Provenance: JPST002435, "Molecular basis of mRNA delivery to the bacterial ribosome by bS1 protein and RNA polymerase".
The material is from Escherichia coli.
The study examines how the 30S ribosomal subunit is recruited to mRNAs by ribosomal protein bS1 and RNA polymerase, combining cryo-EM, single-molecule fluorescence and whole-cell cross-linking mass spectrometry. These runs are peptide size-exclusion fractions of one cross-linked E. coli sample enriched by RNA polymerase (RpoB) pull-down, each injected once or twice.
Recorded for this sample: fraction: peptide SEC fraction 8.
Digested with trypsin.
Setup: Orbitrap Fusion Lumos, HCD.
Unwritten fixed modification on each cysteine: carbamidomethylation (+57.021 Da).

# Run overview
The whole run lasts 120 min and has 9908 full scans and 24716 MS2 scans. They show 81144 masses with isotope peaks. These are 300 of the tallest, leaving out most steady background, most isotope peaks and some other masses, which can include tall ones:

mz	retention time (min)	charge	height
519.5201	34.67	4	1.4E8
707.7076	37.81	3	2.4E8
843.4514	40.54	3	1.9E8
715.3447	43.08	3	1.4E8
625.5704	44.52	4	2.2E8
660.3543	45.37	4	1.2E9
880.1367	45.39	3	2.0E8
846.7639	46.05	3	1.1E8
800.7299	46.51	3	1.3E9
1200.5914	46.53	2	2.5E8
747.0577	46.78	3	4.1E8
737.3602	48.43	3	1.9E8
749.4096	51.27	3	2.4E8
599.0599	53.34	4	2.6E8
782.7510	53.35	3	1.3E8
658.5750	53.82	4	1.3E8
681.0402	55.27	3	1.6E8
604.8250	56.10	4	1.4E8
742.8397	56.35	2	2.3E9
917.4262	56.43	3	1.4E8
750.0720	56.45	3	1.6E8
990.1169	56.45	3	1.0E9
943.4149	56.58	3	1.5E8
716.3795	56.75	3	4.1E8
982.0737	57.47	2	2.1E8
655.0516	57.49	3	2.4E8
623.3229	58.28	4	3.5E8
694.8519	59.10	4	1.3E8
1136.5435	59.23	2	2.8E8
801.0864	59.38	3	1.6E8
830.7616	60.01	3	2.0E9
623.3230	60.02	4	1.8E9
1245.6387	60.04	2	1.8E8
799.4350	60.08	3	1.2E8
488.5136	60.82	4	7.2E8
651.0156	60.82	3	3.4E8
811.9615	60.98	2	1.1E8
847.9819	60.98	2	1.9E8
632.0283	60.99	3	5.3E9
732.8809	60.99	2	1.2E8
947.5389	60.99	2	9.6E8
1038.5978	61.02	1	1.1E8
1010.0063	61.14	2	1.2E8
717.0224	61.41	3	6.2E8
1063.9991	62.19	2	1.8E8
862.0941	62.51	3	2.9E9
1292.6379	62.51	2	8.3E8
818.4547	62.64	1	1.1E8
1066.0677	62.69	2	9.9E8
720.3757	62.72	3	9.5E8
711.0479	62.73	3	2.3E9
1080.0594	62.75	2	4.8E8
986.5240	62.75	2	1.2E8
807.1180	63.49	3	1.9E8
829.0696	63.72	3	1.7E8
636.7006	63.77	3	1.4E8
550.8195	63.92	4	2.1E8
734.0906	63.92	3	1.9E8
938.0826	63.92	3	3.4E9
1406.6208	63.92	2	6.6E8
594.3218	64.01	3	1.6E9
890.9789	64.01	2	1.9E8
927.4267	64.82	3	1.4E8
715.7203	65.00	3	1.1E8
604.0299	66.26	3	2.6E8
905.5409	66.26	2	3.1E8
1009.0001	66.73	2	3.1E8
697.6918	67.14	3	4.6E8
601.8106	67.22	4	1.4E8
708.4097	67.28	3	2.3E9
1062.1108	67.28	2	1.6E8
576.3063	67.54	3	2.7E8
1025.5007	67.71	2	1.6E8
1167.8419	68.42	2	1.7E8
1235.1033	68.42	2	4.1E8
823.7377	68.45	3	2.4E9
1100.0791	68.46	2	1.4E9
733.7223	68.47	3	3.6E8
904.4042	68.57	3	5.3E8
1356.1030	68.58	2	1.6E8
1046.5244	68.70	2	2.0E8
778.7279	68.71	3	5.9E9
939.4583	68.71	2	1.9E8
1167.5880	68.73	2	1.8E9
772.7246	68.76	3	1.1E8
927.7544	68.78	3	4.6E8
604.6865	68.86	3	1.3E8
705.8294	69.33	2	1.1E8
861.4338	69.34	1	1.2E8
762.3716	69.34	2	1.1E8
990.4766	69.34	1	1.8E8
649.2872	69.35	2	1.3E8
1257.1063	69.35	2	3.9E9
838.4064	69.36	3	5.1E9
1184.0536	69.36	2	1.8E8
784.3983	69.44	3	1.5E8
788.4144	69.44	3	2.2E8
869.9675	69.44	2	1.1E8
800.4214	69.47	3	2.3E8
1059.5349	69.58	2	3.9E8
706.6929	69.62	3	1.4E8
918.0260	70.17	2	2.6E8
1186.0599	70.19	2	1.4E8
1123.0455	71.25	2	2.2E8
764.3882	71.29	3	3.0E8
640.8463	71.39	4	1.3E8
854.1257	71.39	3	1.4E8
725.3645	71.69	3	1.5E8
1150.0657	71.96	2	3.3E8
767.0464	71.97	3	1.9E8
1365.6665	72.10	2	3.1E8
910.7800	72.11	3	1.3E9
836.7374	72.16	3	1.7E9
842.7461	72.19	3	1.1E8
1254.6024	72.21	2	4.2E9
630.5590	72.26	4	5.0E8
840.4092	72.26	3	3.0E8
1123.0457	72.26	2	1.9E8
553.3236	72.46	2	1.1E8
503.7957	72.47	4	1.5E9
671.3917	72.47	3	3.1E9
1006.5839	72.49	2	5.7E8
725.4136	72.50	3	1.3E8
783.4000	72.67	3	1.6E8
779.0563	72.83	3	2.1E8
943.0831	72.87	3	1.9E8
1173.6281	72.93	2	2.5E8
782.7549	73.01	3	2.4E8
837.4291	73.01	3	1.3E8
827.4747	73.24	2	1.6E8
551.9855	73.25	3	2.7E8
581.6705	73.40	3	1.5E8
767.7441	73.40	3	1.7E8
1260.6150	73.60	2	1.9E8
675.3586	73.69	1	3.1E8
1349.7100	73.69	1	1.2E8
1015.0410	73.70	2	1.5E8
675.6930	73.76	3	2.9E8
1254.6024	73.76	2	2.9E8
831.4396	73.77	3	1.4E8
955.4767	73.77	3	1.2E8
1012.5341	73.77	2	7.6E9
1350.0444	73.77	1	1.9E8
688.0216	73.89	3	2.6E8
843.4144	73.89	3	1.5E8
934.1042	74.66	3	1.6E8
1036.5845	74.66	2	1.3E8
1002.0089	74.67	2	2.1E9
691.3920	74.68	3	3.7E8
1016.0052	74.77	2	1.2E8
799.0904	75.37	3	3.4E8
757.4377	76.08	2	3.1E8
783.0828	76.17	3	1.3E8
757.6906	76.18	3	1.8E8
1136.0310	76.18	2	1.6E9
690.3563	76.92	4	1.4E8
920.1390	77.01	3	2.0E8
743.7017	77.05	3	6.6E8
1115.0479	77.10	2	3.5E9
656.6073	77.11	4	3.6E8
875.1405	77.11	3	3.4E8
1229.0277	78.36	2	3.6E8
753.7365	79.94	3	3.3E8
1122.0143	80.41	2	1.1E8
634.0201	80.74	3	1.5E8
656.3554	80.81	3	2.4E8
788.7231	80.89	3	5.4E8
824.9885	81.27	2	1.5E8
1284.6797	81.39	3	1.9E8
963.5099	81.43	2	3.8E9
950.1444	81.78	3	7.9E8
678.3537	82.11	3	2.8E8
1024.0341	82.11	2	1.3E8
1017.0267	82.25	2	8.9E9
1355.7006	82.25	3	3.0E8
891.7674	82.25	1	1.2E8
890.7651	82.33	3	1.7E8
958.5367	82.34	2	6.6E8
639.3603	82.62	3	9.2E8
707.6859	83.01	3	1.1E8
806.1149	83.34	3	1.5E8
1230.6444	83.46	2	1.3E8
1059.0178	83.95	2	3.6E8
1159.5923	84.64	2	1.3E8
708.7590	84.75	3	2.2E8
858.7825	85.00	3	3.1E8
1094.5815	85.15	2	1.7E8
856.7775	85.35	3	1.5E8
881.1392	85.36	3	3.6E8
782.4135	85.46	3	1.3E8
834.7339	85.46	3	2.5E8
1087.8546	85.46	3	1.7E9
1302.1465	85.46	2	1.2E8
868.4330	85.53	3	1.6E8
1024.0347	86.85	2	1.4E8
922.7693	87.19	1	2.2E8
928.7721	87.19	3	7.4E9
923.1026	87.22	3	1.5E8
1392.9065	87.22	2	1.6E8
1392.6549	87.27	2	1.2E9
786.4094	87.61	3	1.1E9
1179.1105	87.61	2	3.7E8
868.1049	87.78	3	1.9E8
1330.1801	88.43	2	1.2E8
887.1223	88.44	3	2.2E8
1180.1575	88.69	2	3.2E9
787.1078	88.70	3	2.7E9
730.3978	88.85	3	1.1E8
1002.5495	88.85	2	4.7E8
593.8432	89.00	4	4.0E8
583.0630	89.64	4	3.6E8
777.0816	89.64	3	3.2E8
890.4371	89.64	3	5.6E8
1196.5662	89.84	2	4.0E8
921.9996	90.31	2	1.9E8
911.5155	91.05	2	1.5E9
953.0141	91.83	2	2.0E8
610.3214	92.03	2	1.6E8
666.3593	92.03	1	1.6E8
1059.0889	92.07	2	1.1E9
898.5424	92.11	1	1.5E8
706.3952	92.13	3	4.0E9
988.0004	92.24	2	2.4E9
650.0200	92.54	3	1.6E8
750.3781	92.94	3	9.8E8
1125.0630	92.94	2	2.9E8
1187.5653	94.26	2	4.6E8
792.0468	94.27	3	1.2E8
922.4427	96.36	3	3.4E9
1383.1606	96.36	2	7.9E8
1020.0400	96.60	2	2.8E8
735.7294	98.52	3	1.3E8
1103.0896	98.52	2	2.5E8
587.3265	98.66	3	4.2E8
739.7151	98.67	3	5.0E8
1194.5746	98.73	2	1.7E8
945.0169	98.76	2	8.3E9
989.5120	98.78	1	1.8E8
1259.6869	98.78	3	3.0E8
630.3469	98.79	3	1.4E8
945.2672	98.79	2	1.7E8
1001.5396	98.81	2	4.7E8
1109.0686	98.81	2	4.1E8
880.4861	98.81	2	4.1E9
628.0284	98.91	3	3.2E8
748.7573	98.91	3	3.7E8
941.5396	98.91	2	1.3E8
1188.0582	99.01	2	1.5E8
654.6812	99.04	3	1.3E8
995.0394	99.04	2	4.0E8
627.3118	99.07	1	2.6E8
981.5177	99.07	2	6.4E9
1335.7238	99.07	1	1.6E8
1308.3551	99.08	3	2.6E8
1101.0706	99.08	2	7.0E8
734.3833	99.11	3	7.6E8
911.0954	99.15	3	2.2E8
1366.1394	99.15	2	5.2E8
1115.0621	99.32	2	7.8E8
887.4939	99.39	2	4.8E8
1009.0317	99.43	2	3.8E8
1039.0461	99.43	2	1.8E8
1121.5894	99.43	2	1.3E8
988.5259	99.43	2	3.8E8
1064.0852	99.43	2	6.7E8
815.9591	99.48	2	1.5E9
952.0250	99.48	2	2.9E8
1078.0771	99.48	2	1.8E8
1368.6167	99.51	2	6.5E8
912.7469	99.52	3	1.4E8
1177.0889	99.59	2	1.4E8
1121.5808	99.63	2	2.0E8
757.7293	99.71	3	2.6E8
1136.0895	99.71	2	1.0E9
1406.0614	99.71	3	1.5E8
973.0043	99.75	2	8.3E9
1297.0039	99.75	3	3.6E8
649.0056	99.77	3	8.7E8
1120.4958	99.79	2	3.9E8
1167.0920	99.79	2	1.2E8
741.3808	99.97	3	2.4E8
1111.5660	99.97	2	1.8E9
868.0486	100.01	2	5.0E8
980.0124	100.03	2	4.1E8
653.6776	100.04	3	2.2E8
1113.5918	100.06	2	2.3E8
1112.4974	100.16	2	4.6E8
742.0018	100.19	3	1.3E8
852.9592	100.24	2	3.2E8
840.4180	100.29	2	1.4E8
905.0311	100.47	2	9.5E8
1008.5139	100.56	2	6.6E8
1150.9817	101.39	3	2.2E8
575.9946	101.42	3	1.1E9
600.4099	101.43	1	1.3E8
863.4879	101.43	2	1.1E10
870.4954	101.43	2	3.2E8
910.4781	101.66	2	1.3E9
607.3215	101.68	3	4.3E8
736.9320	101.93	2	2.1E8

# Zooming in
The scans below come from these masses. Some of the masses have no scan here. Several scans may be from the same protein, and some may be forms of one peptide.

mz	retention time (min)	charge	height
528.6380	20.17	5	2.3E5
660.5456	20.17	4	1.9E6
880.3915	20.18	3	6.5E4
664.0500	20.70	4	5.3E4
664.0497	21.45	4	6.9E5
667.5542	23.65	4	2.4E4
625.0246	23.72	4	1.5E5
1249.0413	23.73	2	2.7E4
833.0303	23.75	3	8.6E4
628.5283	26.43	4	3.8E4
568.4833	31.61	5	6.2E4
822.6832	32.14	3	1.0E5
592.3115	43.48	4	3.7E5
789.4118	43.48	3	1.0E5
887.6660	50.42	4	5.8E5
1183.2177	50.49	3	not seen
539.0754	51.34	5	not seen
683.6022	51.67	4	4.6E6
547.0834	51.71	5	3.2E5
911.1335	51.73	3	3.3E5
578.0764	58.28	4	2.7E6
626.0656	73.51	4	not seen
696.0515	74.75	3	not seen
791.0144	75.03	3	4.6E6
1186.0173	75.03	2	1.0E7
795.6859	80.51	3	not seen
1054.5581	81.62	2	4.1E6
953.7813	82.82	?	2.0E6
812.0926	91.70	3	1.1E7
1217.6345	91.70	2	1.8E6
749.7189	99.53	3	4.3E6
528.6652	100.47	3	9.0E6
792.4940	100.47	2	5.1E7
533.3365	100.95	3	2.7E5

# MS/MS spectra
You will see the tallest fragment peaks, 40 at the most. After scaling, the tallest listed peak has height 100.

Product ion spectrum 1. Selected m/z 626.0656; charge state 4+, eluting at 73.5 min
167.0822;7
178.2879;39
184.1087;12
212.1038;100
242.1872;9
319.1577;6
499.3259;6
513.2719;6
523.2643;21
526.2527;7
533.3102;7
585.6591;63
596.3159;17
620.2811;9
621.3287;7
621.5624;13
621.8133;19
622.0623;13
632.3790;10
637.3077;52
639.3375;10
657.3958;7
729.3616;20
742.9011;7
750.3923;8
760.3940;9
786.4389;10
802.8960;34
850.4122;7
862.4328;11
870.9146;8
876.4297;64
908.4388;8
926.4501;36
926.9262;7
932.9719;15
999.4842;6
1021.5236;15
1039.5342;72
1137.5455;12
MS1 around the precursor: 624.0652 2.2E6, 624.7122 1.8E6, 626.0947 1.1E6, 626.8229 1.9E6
Best hit: KLGFSVEGELMHEFFINGQYR, probability 99%
Source protein: Spermidine N(1)-acetyltransferase (speG, P0A952)
Matched peaks:
876.4297 → b15(2+)
637.3077 → y5
802.8960 → b14(2+)
523.2643 → y4
729.3616 → b13(2+)
621.8133 → p-NH3(4+)
596.3159 → b11(2+)
932.9719 → b16(2+)
622.0623 → p-NH3(4+) 13C
621.5624 → p-H2O(4+)
632.3790 → b6
242.1872 → b2
620.2811 → y5-NH3
750.3923 → y6
870.9146 → y14(2+)
533.3102 → b5
926.9262 → y15-NH3(2+)
319.1577 → y5(2+)

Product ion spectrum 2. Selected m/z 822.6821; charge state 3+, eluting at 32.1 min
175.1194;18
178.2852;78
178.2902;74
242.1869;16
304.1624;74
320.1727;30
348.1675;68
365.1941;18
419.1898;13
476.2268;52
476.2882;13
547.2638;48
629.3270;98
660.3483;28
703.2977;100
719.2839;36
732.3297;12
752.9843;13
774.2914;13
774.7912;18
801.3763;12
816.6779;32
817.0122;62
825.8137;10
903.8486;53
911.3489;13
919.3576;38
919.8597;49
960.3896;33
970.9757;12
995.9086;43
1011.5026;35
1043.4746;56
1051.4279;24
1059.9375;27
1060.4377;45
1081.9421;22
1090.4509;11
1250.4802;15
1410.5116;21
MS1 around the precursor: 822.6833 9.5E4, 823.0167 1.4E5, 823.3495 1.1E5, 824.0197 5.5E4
Best hit: LN(-17.03)HQAISATHCCECGDPIDER, probability 50%; else LNHQ(-17.03)AISATHCCECGDPIDER, probability 20%
The peaks do not settle the modification site.
Source protein: Conjugal transfer protein TraR (AU473_22640, A0AAN1ALQ8), if the peptide is right
Matched peaks, assuming the first:
629.3270 → y5
304.1624 → y2
348.1675 → b3
817.0122 → p-NH3(3+)
903.8486 → y15(2+)
476.2268 → b4
919.8597 → b16(2+) 13C
547.2638 → b5
1060.4377 → y18(2+) 13C
995.9086 → y17(2+)
919.3576 → b16(2+)
960.3896 → y16(2+)
816.6779 → p-H2O(3+)
320.1727 → a3
660.3483 → b6
1059.9375 → y18(2+)
1051.4279 → y18-NH3(2+)
1081.9421 → b19(2+)
1410.5116 → y11
175.1194 → y1
774.7912 → y12(2+) 13C
1250.4802 → y10
774.2914 → y12(2+)
419.1898 → y3
801.3763 → y7
1090.4509 → y9

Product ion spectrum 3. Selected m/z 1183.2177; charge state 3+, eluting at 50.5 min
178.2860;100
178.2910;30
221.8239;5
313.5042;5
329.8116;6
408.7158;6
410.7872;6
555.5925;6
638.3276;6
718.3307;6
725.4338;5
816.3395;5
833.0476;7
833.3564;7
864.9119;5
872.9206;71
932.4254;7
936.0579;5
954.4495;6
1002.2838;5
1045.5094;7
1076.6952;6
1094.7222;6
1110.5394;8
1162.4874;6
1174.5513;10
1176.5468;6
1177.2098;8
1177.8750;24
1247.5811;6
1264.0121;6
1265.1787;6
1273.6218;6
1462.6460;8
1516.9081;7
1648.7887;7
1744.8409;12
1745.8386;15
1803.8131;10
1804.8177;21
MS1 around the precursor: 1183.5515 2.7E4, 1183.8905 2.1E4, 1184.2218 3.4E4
Best hit: LFNHLENNQSQSNGGYPPYNVELVDENHYR, probability 90%
Source protein: Small heat shock protein IbpA (ibpA, P0C055)
Matched peaks:
872.9206 → y14(2+)
1804.8177 → b16 13C
1745.8386 → y14 13C
1744.8409 → y14
1803.8131 → b16
1174.5513 → y9
1177.2098 → p-H2O(3+)
1110.5394 → b9
932.4254 → y7
833.3564 → y6
1045.5094 → y8
954.4495 → y15(2+)
718.3307 → y5
1273.6218 → y10

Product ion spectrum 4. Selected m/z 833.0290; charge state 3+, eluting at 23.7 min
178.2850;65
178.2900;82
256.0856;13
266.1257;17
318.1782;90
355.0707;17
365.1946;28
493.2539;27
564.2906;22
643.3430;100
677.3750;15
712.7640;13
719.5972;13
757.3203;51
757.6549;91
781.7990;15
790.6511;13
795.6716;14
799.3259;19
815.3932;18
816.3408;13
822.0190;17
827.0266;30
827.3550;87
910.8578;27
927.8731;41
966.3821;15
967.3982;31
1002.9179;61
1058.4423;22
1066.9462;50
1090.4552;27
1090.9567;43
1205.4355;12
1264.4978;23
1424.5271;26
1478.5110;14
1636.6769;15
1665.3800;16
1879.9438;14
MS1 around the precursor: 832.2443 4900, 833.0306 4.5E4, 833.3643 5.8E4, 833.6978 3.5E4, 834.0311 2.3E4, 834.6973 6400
Best hit: LNHQAISATHCCECGDPIDE(+14.02)R, probability 40%
Source protein: Conjugal transfer protein TraR (AU473_22640, A0AAN1ALQ8), if the peptide is right
Matched peaks:
643.3430 → y5
757.6549 → y19(3+) 13C
318.1782 → y2
827.3550 → p-NH3(3+)
1002.9179 → y17(2+)
757.3203 → y19(3+)
1066.9462 → y18(2+)
1090.9567 → b19(2+) 13C
927.8731 → b16(2+)
967.3982 → y16(2+)
827.0266 → p-H2O(3+)
365.1946 → b3
1090.4552 → b19(2+)
910.8578 → y15(2+)
493.2539 → b4
1424.5271 → y11
1264.4978 → y10
564.2906 → b5
1058.4423 → y18-NH3(2+)
815.3932 → y7
266.1257 → int HQ
677.3750 → b6
712.7640 → y11(2+)

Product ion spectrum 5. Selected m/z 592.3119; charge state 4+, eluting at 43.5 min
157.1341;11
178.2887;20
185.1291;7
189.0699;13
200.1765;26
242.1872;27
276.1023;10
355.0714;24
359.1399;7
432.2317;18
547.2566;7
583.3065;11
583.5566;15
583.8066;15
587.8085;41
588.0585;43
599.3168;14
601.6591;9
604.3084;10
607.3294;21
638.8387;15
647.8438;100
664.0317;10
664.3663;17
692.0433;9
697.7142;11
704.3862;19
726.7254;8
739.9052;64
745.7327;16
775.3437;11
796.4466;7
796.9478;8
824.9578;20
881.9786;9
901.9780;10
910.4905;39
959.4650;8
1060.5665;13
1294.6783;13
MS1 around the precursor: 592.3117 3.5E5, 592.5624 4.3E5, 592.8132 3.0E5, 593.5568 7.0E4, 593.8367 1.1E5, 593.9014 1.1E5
Best hit: MGSTGIGNGIAIPHGKLEEDTLR, probability 99%
Source protein: Nitrogen regulatory protein (ptsN, P69829)
Matched peaks:
647.8438 → y11(2+)
739.9052 → y13(2+)
588.0585 → p-NH3(4+)
587.8085 → p-H2O(4+)
910.4905 → y17(2+)
242.1872 → int KL
607.3294 → y17(3+)
824.9578 → y15(2+)
704.3862 → y12(2+)
432.2317 → y11(3+)
664.3663 → y19(3+) 13C
745.7327 → y22(3+)
638.8387 → y11-H2O(2+)
599.3168 → y10(2+)
189.0699 → b2
1294.6783 → y11
1060.5665 → y9
775.3437 → b9
697.7142 → y20(3+)
157.1341 → int IA-CO
664.0317 → y19(3+)
901.9780 → y17-NH3(2+)
276.1023 → b3
881.9786 → y16(2+)
796.9478 → y14(2+) 13C
959.4650 → b11
726.7254 → y21(3+)
796.4466 → y14(2+)
185.1291 → int IA
359.1399 → b4-H2O
547.2566 → b6

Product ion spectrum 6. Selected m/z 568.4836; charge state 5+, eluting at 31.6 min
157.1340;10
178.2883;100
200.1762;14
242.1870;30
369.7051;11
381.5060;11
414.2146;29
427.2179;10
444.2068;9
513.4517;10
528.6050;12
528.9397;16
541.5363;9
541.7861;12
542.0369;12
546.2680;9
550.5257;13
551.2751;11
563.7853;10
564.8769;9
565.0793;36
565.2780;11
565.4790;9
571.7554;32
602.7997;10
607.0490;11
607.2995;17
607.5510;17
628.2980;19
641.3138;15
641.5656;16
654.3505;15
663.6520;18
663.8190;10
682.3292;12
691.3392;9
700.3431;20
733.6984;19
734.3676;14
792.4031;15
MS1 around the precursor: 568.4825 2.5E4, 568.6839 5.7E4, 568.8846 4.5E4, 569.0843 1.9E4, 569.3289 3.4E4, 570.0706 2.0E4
Best hit: IYHPEPLTSHSHIALCEDAANHIGR, probability 90%
Source protein: Ribosomal RNA small subunit methyltransferase E (rsmE, P0AGL7)
Matched peaks:
565.0793 → p-NH3(5+)
571.7554 → y10(2+)
414.2146 → b3
700.3431 → b12(2+)
733.6984 → y20(3+)
628.2980 → y11(2+)
663.6520 → y18(3+)
528.9397 → b14(3+) 13C
792.4031 → b14(2+)
528.6050 → b14(3+)
369.7051 → y7(2+)
381.5060 → y10(3+)
565.2780 → p-NH3(5+) 13C
427.2179 → y8(2+)
663.8190 → y12(2+)
564.8769 → p-H2O(5+)
565.4790 → p-NH3(5+) 13C2
691.3392 → b12-H2O(2+)

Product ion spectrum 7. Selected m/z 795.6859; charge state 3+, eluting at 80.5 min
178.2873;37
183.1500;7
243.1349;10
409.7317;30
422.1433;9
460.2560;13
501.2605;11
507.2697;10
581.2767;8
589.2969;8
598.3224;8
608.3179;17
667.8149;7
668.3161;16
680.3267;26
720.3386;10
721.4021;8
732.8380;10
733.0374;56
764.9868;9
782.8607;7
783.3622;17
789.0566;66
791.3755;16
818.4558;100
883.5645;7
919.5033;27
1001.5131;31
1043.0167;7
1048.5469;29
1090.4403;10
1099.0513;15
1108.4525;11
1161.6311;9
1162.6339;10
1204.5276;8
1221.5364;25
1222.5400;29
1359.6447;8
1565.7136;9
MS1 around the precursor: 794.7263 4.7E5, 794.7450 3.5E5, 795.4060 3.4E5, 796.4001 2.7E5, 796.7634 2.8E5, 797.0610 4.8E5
Best hit: ENSMACVSFPTCPLAMAE(+14.02)AER, probability 20%; else ENSMACVSFPTCPLAMAEAE(+14.02)R, probability 20%
The peaks do not settle the modification site.
Source protein: Sulfite reductase [NADPH] hemoprotein beta-component (cysI, Q8X7U2), if the peptide is right
Matched peaks, assuming the first:
1001.5131 → y9
680.3267 → y12(2+)
791.3755 → y7
501.2605 → y9(2+)
720.3386 → y6
1359.6447 → y12
581.2767 → y10(2+)
589.2969 → y5

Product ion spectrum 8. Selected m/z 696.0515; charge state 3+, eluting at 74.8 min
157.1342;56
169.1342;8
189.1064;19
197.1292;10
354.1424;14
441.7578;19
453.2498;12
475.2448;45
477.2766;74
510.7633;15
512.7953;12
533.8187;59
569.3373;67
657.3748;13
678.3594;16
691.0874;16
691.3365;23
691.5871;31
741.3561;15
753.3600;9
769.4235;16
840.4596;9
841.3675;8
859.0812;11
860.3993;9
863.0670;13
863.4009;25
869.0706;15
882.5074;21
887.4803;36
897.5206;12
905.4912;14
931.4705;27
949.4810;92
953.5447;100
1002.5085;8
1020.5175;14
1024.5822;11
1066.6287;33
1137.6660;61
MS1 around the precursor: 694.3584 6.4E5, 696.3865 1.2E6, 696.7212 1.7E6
Best hit: AAFLKATDELIAAVTAHWR picked at isotope +2, probability 40%; else AAFLKATDELAIAVTAHWR picked at isotope +2, probability 5%
The peaks leave doubt about the order of one residue pair.
Source protein: Stress response kinase A (srkA, P0C0K3), if the peptide is right
Matched peaks, assuming the first:
569.3373 → y10(2+)
1137.6660 → y10
769.4235 → y6
512.7953 → y9(2+)
1024.5822 → y9
840.4596 → y7

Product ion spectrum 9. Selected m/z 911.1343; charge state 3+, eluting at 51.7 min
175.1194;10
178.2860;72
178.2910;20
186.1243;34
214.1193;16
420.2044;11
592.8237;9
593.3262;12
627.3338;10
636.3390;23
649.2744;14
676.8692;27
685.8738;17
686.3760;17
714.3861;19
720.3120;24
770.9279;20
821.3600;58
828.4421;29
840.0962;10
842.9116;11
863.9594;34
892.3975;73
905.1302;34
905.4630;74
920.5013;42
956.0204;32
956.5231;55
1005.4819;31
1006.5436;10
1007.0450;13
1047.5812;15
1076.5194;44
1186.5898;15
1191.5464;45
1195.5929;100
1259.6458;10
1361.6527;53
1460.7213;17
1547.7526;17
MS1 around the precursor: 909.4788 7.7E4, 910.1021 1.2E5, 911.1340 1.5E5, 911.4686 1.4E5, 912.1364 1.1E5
Best hit: NVKPVHQMLHSVGLDALATANDMNR, probability 99%
Source protein: Sulfite reductase [NADPH] hemoprotein beta-component (cysI, Q8X7U2)
Matched peaks:
1195.5929 → y22(2+)
905.4630 → p-NH3(3+)
892.3975 → y8
821.3600 → y7
956.5231 → b18(2+) 13C
1361.6527 → y13
1191.5464 → y11
1076.5194 → y10
920.5013 → b17(2+)
905.1302 → p-H2O(3+)
186.1243 → a2
863.9594 → b16(2+)
956.0204 → b18(2+)
1005.4819 → y9
828.4421 → b15(2+)
676.8692 → b12-H2O(2+)
720.3120 → y6
636.3390 → b11(2+)
770.9279 → b14(2+)
714.3861 → b13(2+)
1547.7526 → y15
686.3760 → b12(2+) 13C
1460.7213 → y14
685.8738 → b12(2+)
214.1193 → b2
1186.5898 → y22-H2O(2+)
1047.5812 → b9
649.2744 → y5
1007.0450 → b19(2+) 13C
593.3262 → b10(2+) 13C
420.2044 → y3
842.9116 → y16(2+)
627.3338 → b11-H2O(2+)
840.0962 → y23(3+)
175.1194 → y1
1259.6458 → y23(2+)
1006.5436 → b19(2+)
592.8237 → b10(2+)

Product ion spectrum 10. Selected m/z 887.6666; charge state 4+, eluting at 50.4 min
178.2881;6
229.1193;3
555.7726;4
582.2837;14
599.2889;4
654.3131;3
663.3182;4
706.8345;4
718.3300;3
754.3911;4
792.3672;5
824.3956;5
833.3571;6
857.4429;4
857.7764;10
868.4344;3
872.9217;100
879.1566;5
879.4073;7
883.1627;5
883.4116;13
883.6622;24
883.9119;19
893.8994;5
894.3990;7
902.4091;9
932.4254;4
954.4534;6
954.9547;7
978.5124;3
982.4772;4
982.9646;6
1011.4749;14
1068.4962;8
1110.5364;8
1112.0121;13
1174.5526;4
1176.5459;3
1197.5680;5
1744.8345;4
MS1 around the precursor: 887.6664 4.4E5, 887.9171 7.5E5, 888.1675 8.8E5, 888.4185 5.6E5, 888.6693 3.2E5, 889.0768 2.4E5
Same neutral mass as scan 3, in a different charge state and at about the same time. Shared peaks include scan 3's b9, y5, y6, y7, y9, y14, y14(2+) and y15(2+).
Best hit: LFNHLENNQSQSNGGYPPYNVELVDENHYR, probability 99%
Source protein: Small heat shock protein IbpA (ibpA, P0C055)
Matched peaks:
872.9217 → y14(2+)
883.6622 → p-NH3(4+) 13C
883.9119 → p-NH3(4+) 13C2
582.2837 → y14(3+)
1011.4749 → y17(2+)
1112.0121 → y19(2+)
883.4116 → p-NH3(4+)
902.4091 → b16(2+)
1068.4962 → y18(2+)
1110.5364 → b9
954.9547 → y15(2+) 13C
894.3990 → b16-NH3(2+) 13C
982.9646 → y16(2+)
833.3571 → y6
954.4534 → y15(2+)
893.8994 → b16-NH3(2+)
883.1627 → p-H2O(4+)
824.3956 → y13(2+)
792.3672 → b14(2+)
1197.5680 → b10
1174.5526 → y9
706.8345 → b12(2+)
932.4254 → y7
663.3182 → b11(2+)
754.3911 → b6
555.7726 → b9(2+)
982.4772 → b8
599.2889 → b10(2+)
1744.8345 → y14
868.4344 → b7
229.1193 → int VE
654.3131 → b11-H2O(2+)
718.3300 → y5

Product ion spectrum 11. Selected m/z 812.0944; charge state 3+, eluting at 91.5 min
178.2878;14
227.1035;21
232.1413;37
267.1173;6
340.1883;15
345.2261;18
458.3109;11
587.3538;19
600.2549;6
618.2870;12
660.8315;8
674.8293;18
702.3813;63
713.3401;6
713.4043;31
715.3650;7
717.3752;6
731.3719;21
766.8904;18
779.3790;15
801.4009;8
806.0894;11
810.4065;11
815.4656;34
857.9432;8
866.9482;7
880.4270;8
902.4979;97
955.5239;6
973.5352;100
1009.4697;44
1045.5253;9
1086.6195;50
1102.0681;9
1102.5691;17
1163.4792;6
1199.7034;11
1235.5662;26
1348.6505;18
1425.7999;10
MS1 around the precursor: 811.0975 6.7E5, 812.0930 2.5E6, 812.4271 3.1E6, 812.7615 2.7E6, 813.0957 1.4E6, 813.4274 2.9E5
Best hit: MYKENITEPEILASLDELIGR, probability 99%
Source protein: Sulfite reductase [NADPH] hemoprotein beta-component (cysI, Q8X7U2)
Matched peaks:
973.5352 → y9
902.4979 → y8
702.3813 → y6
1086.6195 → y10
1009.4697 → b8
232.1413 → y2
815.4656 → y7
713.4043 → y13(2+)
1235.5662 → b10
227.1035 → int EP
731.3719 → b12(2+)
587.3538 → y5
345.2261 → y3
1348.6505 → b11
674.8293 → b11(2+)
766.8904 → b13(2+)
1102.5691 → b19(2+) 13C
340.1883 → int PEI
779.3790 → b6
618.2870 → b10(2+)
1199.7034 → y11
810.4065 → b14(2+)
458.3109 → y4
806.0894 → p-H2O(3+)
1425.7999 → y13
1045.5253 → b18(2+)
1102.0681 → b19(2+)
880.4270 → b7
801.4009 → b14-H2O(2+)
857.9432 → b15-H2O(2+)
866.9482 → b15(2+)
955.5239 → y9-H2O
267.1173 → a2

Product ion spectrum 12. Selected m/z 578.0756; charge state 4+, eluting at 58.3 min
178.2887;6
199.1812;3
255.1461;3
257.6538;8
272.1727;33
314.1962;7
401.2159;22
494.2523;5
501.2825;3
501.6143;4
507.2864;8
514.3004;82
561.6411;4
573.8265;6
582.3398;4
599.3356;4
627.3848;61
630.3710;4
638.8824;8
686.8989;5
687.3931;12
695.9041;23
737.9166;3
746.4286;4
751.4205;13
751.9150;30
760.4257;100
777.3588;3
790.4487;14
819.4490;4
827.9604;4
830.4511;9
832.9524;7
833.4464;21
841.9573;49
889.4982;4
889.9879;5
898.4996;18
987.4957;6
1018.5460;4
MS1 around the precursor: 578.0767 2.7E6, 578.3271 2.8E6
Best hit: QLFIHRPTIGLNEYLIEPR, probability 90%
Source protein: Stress response kinase A (srkA, P0C0K3)
Matched peaks:
760.4257 → b13(2+)
514.3004 → y4
627.3848 → y5
841.9573 → b14(2+)
272.1727 → y2
751.9150 → b13-NH3(2+)
695.9041 → b12(2+)
401.2159 → y3
833.4464 → b14-NH3(2+)
898.4996 → b15(2+)
790.4487 → y6
751.4205 → b13-H2O(2+)
687.3931 → b12-NH3(2+)
638.8824 → b11(2+)
507.2864 → b13(3+)
257.6538 → y4(2+)
314.1962 → y5(2+)
832.9524 → b14-H2O(2+)
686.8989 → b12-H2O(2+)
889.9879 → b15-NH3(2+)
599.3356 → b15(3+)
630.3710 → b11-NH3(2+)
582.3398 → b10(2+)
889.4982 → b15-H2O(2+)
561.6411 → b14(3+)
255.1461 → y2-NH3

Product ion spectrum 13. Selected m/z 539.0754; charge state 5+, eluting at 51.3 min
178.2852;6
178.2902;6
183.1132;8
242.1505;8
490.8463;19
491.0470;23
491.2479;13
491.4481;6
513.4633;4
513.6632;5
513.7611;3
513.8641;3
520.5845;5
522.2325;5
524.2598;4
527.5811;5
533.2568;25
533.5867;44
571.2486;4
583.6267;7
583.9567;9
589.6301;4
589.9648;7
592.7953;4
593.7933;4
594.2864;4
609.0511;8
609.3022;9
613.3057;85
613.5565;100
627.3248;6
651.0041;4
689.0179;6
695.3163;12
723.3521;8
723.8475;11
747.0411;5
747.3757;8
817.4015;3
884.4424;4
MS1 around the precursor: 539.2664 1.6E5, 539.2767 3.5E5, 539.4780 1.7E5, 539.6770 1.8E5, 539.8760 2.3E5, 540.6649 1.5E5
Best hit: AGLPNSSNALQQWHHLFEAEGTKR, probability 90%
Source protein: Iron-sulfur cluster assembly protein SufD (sufD, P77689)
Matched peaks:
491.0470 → y21(5+) 13C
490.8463 → y21(5+)
491.2479 → y21(5+) 13C2
609.3022 → b7-H2O
242.1505 → b3
747.3757 → y12-NH3(2+)
589.9648 → y14(3+) 13C
627.3248 → y15(3+)
491.4481 → y21(5+) 13C3
689.0179 → y17(3+)
513.6632 → y22(5+) 13C
747.0411 → y19(3+)
513.4633 → y22(5+)
589.6301 → y14(3+)
651.0041 → y16(3+)
817.4015 → y21(3+)
513.8641 → y22(5+) 13C2

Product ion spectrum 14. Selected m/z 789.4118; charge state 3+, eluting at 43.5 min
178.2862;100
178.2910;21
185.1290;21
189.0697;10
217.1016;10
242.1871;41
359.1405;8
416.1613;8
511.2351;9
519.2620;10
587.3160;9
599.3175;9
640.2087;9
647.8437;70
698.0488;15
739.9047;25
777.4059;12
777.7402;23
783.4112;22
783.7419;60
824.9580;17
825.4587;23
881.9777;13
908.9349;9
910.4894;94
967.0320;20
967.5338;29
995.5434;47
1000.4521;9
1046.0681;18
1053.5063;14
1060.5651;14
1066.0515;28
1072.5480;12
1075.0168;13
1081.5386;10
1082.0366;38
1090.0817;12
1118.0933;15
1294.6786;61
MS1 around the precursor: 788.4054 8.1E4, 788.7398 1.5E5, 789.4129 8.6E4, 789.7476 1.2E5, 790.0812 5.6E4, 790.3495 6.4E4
The same neutral mass as scan 5, in a different charge state and at about the same time. Shared peaks include scan 5's y9, y10(2+), y11, y11(2+), y13(2+), y15(2+), y16(2+) and y17(2+).
Best hit: MGSTGIGNGIAIPHGKLEEDTLR, probability 99%
Source protein: Nitrogen regulatory protein (ptsN, P69829)
Matched peaks:
910.4894 → y17(2+)
647.8437 → y11(2+)
1294.6786 → y11
783.7419 → p-NH3(3+)
995.5434 → y19(2+)
242.1871 → int KL
967.5338 → y18(2+) 13C
739.9047 → y13(2+)
825.4587 → y15(2+) 13C
783.4112 → p-H2O(3+)
185.1290 → int IA
967.0320 → y18(2+)
1046.0681 → y20(2+)
824.9580 → y15(2+)
1118.0933 → y22(2+)
1060.5651 → y9
881.9777 → y16(2+)
1072.5480 → b12
189.0697 → b2
599.3175 → y10(2+)
359.1405 → b4-H2O
416.1613 → b5-H2O

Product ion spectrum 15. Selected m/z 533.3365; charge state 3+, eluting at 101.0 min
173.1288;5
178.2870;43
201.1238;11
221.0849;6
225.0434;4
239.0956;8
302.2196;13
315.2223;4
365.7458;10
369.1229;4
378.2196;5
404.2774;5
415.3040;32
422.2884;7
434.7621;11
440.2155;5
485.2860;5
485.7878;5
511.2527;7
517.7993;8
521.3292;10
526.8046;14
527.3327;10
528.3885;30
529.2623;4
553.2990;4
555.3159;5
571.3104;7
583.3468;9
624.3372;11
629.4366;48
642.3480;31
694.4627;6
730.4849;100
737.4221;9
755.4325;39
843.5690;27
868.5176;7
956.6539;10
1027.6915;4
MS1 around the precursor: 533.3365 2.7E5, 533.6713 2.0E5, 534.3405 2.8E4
Best hit: LSAAEVALITTLLLR(+14.02), probability 90%
Source protein: UPF0502 protein YceH (yceH, P29217)
Matched peaks:
730.4849 → y6
629.4366 → y5
755.4325 → b8
415.3040 → y3
642.3480 → b7
528.3885 → y4
843.5690 → y7
302.2196 → y2
624.3372 → b7-H2O
201.1238 → b2
365.7458 → y6(2+)
527.3327 → p-H2O(3+)
956.6539 → y8
737.4221 → b8-H2O
571.3104 → b6
868.5176 → b9
422.2884 → y7(2+)
173.1288 → a2
553.2990 → b6-H2O
1027.6915 → y9
315.2223 → y5(2+)

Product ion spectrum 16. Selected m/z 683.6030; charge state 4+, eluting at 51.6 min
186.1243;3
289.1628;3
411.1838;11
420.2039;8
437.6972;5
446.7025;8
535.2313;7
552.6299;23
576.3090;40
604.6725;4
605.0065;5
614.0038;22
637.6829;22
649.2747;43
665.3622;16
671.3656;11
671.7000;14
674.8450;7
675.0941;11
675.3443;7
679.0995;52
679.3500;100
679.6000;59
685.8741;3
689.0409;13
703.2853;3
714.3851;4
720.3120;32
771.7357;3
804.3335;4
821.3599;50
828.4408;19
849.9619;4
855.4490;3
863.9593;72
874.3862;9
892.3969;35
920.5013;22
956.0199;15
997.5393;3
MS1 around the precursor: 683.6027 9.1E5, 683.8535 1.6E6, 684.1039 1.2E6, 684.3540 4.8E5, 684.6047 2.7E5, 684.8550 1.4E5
Same neutral mass as scan 9, in a different charge state and at about the same time. The peaks in common include scan 9's b16(2+), b17(2+), b18(2+), y3, y5, y6, y7 and y8.
Best hit: NVKPVHQMLHSVGLDALATANDMNR, probability 90%
Source protein: Sulfite reductase [NADPH] hemoprotein beta-component (cysI, Q8X7U2)
Matched peaks:
679.3500 → p-NH3(4+)
863.9593 → b16(2+)
679.6000 → p-NH3(4+) 13C
679.0995 → p-H2O(4+)
821.3599 → y7
649.2747 → y5
576.3090 → b16(3+)
892.3969 → y8
720.3120 → y6
552.6299 → b15(3+)
614.0038 → b17(3+)
637.6829 → b18(3+)
920.5013 → b17(2+)
828.4408 → b15(2+)
956.0199 → b18(2+)
671.7000 → b19(3+) 13C
411.1838 → y7(2+)
671.3656 → b19(3+)
874.3862 → y8-H2O
446.7025 → y8(2+)
420.2039 → y3
535.2313 → y4
437.6972 → y8-H2O(2+)
804.3335 → y7-NH3
714.3851 → b13(2+)
703.2853 → y6-NH3
186.1243 → a2
997.5393 → b19-H2O(2+)
855.4490 → b16-NH3(2+)
289.1628 → y2
685.8741 → b12(2+)

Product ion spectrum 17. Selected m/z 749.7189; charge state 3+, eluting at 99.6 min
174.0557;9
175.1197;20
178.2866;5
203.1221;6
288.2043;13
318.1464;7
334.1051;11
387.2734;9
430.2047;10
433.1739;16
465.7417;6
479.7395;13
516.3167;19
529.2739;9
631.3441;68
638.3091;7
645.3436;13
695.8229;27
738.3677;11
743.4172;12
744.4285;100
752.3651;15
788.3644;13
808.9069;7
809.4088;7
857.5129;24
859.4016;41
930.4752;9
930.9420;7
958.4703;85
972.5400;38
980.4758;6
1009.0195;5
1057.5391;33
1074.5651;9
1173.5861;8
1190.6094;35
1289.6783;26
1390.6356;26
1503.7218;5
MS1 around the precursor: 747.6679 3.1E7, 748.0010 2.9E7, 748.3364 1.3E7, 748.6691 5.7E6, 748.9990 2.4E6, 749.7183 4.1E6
Best hit: unidentified

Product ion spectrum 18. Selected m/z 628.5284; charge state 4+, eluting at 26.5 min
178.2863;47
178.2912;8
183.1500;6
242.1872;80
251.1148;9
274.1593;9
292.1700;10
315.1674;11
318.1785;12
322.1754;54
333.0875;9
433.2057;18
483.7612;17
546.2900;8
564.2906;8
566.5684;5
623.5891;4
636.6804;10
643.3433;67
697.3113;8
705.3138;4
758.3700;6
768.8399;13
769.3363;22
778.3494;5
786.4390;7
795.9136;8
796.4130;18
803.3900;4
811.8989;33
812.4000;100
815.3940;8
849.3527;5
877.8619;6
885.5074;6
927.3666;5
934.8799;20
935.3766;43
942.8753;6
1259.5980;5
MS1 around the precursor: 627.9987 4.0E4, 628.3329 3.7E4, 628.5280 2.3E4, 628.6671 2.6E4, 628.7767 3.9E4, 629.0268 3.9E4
Best hit: LNHQAISATHCCE(+14.02)CGDPIDE(+14.02)R, probability 35%
Source protein: Conjugal transfer protein TraR (AU473_22640, A0AAN1ALQ8), if the peptide is right
Matched peaks:
643.3433 → y5
322.1754 → y5(2+)
935.3766 → b16(2+) 13C
769.3363 → b13(2+) 13C
934.8799 → b16(2+)
433.2057 → y3
768.8399 → b13(2+)
318.1785 → y2
333.0875 → int CGD
564.2906 → b5
546.2900 → y4
697.3113 → b12(2+)
815.3940 → y7
758.3700 → y6
623.5891 → b16(3+)

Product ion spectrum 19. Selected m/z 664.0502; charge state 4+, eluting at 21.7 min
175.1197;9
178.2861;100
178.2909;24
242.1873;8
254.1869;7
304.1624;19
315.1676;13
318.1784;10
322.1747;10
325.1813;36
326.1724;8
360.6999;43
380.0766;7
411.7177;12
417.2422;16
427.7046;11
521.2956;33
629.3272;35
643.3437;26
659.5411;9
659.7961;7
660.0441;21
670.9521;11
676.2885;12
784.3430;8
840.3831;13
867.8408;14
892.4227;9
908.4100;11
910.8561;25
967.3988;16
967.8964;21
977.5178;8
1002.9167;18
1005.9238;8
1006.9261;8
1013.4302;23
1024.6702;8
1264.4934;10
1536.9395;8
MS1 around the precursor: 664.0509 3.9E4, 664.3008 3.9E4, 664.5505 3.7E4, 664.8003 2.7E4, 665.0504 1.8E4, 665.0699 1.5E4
Best hit: unknown

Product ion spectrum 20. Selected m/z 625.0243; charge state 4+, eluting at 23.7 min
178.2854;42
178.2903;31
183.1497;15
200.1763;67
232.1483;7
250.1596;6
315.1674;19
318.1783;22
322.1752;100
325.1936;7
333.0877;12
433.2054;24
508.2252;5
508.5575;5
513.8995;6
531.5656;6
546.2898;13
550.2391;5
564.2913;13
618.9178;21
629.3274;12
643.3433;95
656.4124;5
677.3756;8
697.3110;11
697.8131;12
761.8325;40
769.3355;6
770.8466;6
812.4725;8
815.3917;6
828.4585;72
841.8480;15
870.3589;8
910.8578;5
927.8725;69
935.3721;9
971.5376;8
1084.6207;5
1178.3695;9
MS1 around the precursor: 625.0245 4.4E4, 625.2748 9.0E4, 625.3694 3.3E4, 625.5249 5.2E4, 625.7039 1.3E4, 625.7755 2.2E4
Best hit: LNHQAISATHCCECGDPIDE(+14.02)R, probability 85%
Source protein: Conjugal transfer protein TraR (AU473_22640, A0AAN1ALQ8)
Matched peaks:
322.1752 → y5(2+)
643.3433 → y5
927.8725 → b16(2+)
761.8325 → b13(2+)
433.2054 → y3
318.1783 → y2
618.9178 → b16(3+)
841.8480 → b14(2+)
564.2913 → b5
546.2898 → y4
697.8131 → b12(2+) 13C
333.0877 → int CGD
697.3110 → b12(2+)
870.3589 → b15(2+)
677.3756 → b6
815.3917 → y7
910.8578 → y15(2+)
508.5575 → b13(3+) 13C
508.2252 → b13(3+)

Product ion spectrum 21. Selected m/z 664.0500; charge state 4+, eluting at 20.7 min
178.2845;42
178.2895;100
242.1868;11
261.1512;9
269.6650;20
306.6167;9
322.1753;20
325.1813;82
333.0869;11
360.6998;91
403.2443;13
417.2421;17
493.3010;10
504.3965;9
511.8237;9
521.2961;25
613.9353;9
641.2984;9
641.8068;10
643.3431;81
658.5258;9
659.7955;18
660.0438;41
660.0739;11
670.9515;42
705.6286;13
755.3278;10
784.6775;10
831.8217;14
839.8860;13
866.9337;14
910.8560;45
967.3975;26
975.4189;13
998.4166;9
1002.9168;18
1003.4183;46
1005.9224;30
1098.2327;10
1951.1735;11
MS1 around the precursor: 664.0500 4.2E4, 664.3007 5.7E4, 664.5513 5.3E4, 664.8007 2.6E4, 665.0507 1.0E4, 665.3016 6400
Best hit: none found

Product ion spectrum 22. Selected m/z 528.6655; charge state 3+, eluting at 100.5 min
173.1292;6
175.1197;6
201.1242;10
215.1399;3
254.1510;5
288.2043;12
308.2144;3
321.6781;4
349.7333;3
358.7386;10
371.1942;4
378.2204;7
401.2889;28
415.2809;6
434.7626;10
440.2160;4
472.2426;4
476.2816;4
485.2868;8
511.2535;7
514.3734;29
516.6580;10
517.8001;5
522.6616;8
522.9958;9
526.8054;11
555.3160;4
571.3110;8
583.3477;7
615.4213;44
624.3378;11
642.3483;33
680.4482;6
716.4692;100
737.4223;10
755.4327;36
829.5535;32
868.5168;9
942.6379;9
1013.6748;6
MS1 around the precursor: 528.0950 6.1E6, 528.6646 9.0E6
Compared with scan 15, the neutral mass is about 14.01 Da lighter. Shared peaks include that scan's b2, b6, b7, b8 and b9. Shifted by that mass, divided by the ion's charge: that scan's y2 to 288.2043, y3 to 401.2889, y4 to 514.3734, y5 to 615.4213, y5(2+) to 308.2144.
Best hit: LSAAEVALITTLLLR, probability 99%
Source protein: UPF0502 protein YceH (yceH, P29217)
Matched peaks:
716.4692 → y6
615.4213 → y5
755.4327 → b8
642.3483 → b7
829.5535 → y7
514.3734 → y4
401.2889 → y3
288.2043 → y2
624.3378 → b7-H2O
201.1242 → b2
358.7386 → y6(2+)
737.4223 → b8-H2O
942.6379 → y8
522.9958 → p-H2O(3+) 13C
868.5168 → b9
522.6616 → p-H2O(3+)
571.3110 → b6
173.1292 → a2
175.1197 → y1
415.2809 → y7(2+)
1013.6748 → y9
254.1510 → b3-H2O
371.1942 → int AAEV
472.2426 → b5
308.2144 → y5(2+)
215.1399 → int IT
349.7333 → y6-H2O(2+)

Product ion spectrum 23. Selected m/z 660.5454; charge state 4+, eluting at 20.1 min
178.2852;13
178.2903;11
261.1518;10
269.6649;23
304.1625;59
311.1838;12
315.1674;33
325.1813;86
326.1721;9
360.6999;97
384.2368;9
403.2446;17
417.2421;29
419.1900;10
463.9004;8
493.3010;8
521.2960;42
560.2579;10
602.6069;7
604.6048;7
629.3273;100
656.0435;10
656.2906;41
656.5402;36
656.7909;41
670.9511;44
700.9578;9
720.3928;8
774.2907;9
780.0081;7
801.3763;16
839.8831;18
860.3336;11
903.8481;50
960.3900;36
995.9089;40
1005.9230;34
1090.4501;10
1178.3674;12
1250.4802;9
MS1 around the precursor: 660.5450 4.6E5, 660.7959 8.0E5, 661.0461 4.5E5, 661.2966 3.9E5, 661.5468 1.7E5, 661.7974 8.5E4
Best hit: RLNHQAISATHCCECGDPIDER, probability 99%
Source protein: Conjugal transfer protein TraR (AU473_22640, A0AAN1ALQ8)
Matched peaks:
629.3273 → y5
360.6999 → b6(2+)
325.1813 → b5(2+)
304.1625 → y2
903.8481 → y15(2+)
670.9511 → b17(3+)
521.2960 → b4
656.7909 → p-NH3(4+) 13C2
656.2906 → p-NH3(4+)
995.9089 → y17(2+)
960.3900 → y16(2+)
656.5402 → p-NH3(4+) 13C
1005.9230 → b17(2+)
315.1674 → y5(2+)
417.2421 → b7(2+)
839.8831 → b14(2+)
801.3763 → y7
860.3336 → y14(2+)
1090.4501 → y9
419.1900 → y3
656.0435 → p-H2O(4+)
261.1518 → b4(2+)
560.2579 → b14(3+)
326.1721 → int DPI
774.2907 → y12(2+)
1250.4802 → y10
384.2368 → b3
720.3928 → b6
463.9004 → b12(3+)
493.3010 → a4

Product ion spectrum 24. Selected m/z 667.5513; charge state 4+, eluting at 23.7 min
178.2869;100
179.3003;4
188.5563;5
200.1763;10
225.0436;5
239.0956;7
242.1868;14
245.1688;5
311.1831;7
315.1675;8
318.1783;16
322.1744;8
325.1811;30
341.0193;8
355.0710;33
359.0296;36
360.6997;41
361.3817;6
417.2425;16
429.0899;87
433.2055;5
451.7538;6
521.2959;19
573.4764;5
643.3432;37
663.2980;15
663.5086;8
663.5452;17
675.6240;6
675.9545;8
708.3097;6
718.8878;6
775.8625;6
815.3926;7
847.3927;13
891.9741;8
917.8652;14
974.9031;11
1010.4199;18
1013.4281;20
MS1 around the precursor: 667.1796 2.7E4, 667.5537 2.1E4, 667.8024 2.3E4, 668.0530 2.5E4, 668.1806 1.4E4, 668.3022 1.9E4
Best hit: RLNHQAISATHCCE(+14.02)CGDPIDE(+14.02)R, probability 35%
Source protein: Conjugal transfer protein TraR (AU473_22640, A0AAN1ALQ8), if the peptide is right
Matched peaks:
360.6997 → b6(2+)
643.3432 → y5
325.1811 → b5(2+)
521.2959 → b4
663.5452 → p-NH3(4+) 13C
318.1783 → y2
417.2425 → b7(2+)
663.2980 → p-NH3(4+)
917.8652 → y15(2+)
322.1744 → y5(2+)
675.9545 → b17(3+) 13C
815.3926 → y7
675.6240 → b17(3+)
451.7538 → b8-H2O(2+)
433.2055 → y3

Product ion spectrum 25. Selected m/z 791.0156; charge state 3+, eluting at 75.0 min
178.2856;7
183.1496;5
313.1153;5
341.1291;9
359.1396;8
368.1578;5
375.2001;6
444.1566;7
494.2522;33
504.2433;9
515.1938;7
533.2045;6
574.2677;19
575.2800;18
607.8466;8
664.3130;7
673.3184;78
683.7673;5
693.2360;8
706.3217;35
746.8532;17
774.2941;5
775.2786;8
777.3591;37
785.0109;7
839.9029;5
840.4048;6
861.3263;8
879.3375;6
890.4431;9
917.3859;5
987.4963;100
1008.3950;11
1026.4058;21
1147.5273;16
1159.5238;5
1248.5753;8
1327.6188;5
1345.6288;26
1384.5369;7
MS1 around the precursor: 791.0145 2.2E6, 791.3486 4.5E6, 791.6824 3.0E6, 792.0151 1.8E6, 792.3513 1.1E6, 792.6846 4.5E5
Best hit: ENSMACVSFPTCPLAMAEAER, probability 99%
Source protein: Sulfite reductase [NADPH] hemoprotein beta-component (cysI, Q8X7U2)
Matched peaks:
987.4963 → y9
673.3184 → y12(2+)
777.3591 → y7
706.3217 → y6
494.2522 → y9(2+)
1345.6288 → y12
1026.4058 → b9
574.2677 → y10(2+)
575.2800 → y5
746.8532 → y13(2+)
1147.5273 → y10
1008.3950 → b9-H2O
341.1291 → int PTC-H2O
890.4431 → y8
504.2433 → y4
1248.5753 → y11
775.2786 → b7-NH3
359.1396 → int PTC
693.2360 → b6
861.3263 → b8-H2O
1384.5369 → b12
785.0109 → p-H2O(3+)
664.3130 → y12-H2O(2+)
515.1938 → b5-H2O
444.1566 → b4-H2O
879.3375 → b8
840.4048 → y15(2+) 13C
375.2001 → y3
533.2045 → b5
839.9029 → y15(2+)
774.2941 → b7-H2O
313.1153 → b3-H2O
1327.6188 → y12-H2O

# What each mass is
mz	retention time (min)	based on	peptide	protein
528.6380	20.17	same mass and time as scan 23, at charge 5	RLNHQAISATHCCECGDPIDER	Conjugal transfer protein TraR (A0AAN1ALQ8)
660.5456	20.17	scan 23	RLNHQAISATHCCECGDPIDER	Conjugal transfer protein TraR (A0AAN1ALQ8)
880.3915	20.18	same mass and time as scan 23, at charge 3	RLNHQAISATHCCECGDPIDER	Conjugal transfer protein TraR (A0AAN1ALQ8)
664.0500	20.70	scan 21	unassigned	-
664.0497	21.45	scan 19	unassigned	-
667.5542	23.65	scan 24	RLNHQAISATHCCE(+14.02)CGDPIDE(+14.02)R (only a guess)	Conjugal transfer protein TraR (A0AAN1ALQ8), if the peptide is right
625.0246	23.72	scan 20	LNHQAISATHCCECGDPIDE(+14.02)R	Conjugal transfer protein TraR (A0AAN1ALQ8)
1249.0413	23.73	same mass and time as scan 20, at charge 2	LNHQAISATHCCECGDPIDE(+14.02)R	Conjugal transfer protein TraR (A0AAN1ALQ8)
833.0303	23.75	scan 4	LNHQAISATHCCECGDPIDE(+14.02)R (only a guess)	Conjugal transfer protein TraR (A0AAN1ALQ8), if the peptide is right
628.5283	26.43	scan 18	LNHQAISATHCCE(+14.02)CGDPIDE(+14.02)R (only a guess)	Conjugal transfer protein TraR (A0AAN1ALQ8), if the peptide is right
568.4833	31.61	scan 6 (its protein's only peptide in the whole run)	IYHPEPLTSHSHIALCEDAANHIGR	rsmE (rests on one peptide)
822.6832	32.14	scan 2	LN(-17.03)HQAISATHCCECGDPIDER (uncertain)	Conjugal transfer protein TraR (A0AAN1ALQ8), if the peptide is right
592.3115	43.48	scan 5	MGSTGIGNGIAIPHGKLEEDTLR	ptsN
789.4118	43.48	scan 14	MGSTGIGNGIAIPHGKLEEDTLR	ptsN
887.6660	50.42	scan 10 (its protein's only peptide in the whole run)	LFNHLENNQSQSNGGYPPYNVELVDENHYR	ibpA (rests on one peptide)
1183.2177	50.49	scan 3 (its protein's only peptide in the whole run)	LFNHLENNQSQSNGGYPPYNVELVDENHYR	ibpA (rests on one peptide)
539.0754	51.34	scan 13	AGLPNSSNALQQWHHLFEAEGTKR	sufD
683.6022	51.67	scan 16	NVKPVHQMLHSVGLDALATANDMNR	cysI
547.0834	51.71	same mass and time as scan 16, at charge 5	NVKPVHQMLHSVGLDALATANDMNR	cysI
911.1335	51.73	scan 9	NVKPVHQMLHSVGLDALATANDMNR	cysI
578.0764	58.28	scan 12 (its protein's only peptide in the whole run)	QLFIHRPTIGLNEYLIEPR	srkA (rests on one peptide)
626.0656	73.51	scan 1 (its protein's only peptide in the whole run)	KLGFSVEGELMHEFFINGQYR	speG (rests on one peptide)
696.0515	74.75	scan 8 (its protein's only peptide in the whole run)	AAFLKATDELIAAVTAHWR picked at isotope +2 (only a guess)	srkA, if the peptide is right (rests on one peptide)
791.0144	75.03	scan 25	ENSMACVSFPTCPLAMAEAER	cysI
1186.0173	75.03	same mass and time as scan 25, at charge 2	ENSMACVSFPTCPLAMAEAER	cysI
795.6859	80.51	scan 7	ENSMACVSFPTCPLAMAE(+14.02)AER (only a guess)	cysI, if the peptide is right
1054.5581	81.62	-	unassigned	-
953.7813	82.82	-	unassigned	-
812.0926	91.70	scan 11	MYKENITEPEILASLDELIGR	cysI
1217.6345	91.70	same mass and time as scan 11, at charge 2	MYKENITEPEILASLDELIGR	cysI
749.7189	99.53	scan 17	unassigned	-
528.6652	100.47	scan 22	LSAAEVALITTLLLR	yceH
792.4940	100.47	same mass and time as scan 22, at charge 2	LSAAEVALITTLLLR	yceH
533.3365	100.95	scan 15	LSAAEVALITTLLLR(+14.02)	yceH

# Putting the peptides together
- Scans 9, 11, 16 and 25: 3 peptides of Sulfite reductase [NADPH] hemoprotein beta-component (cysI, Q8X7U2). These scans cover residues 129-153, 429-449 and 517-537 of its 570 residues. Scan 7 may belong here too.
- Scans 20 and 23: 2 peptides of Conjugal transfer protein TraR (AU473_22640, A0AAN1ALQ8). These scans cover residues 24-45 of its 73 residues. Scans 2, 4, 18 and 24 may belong here too.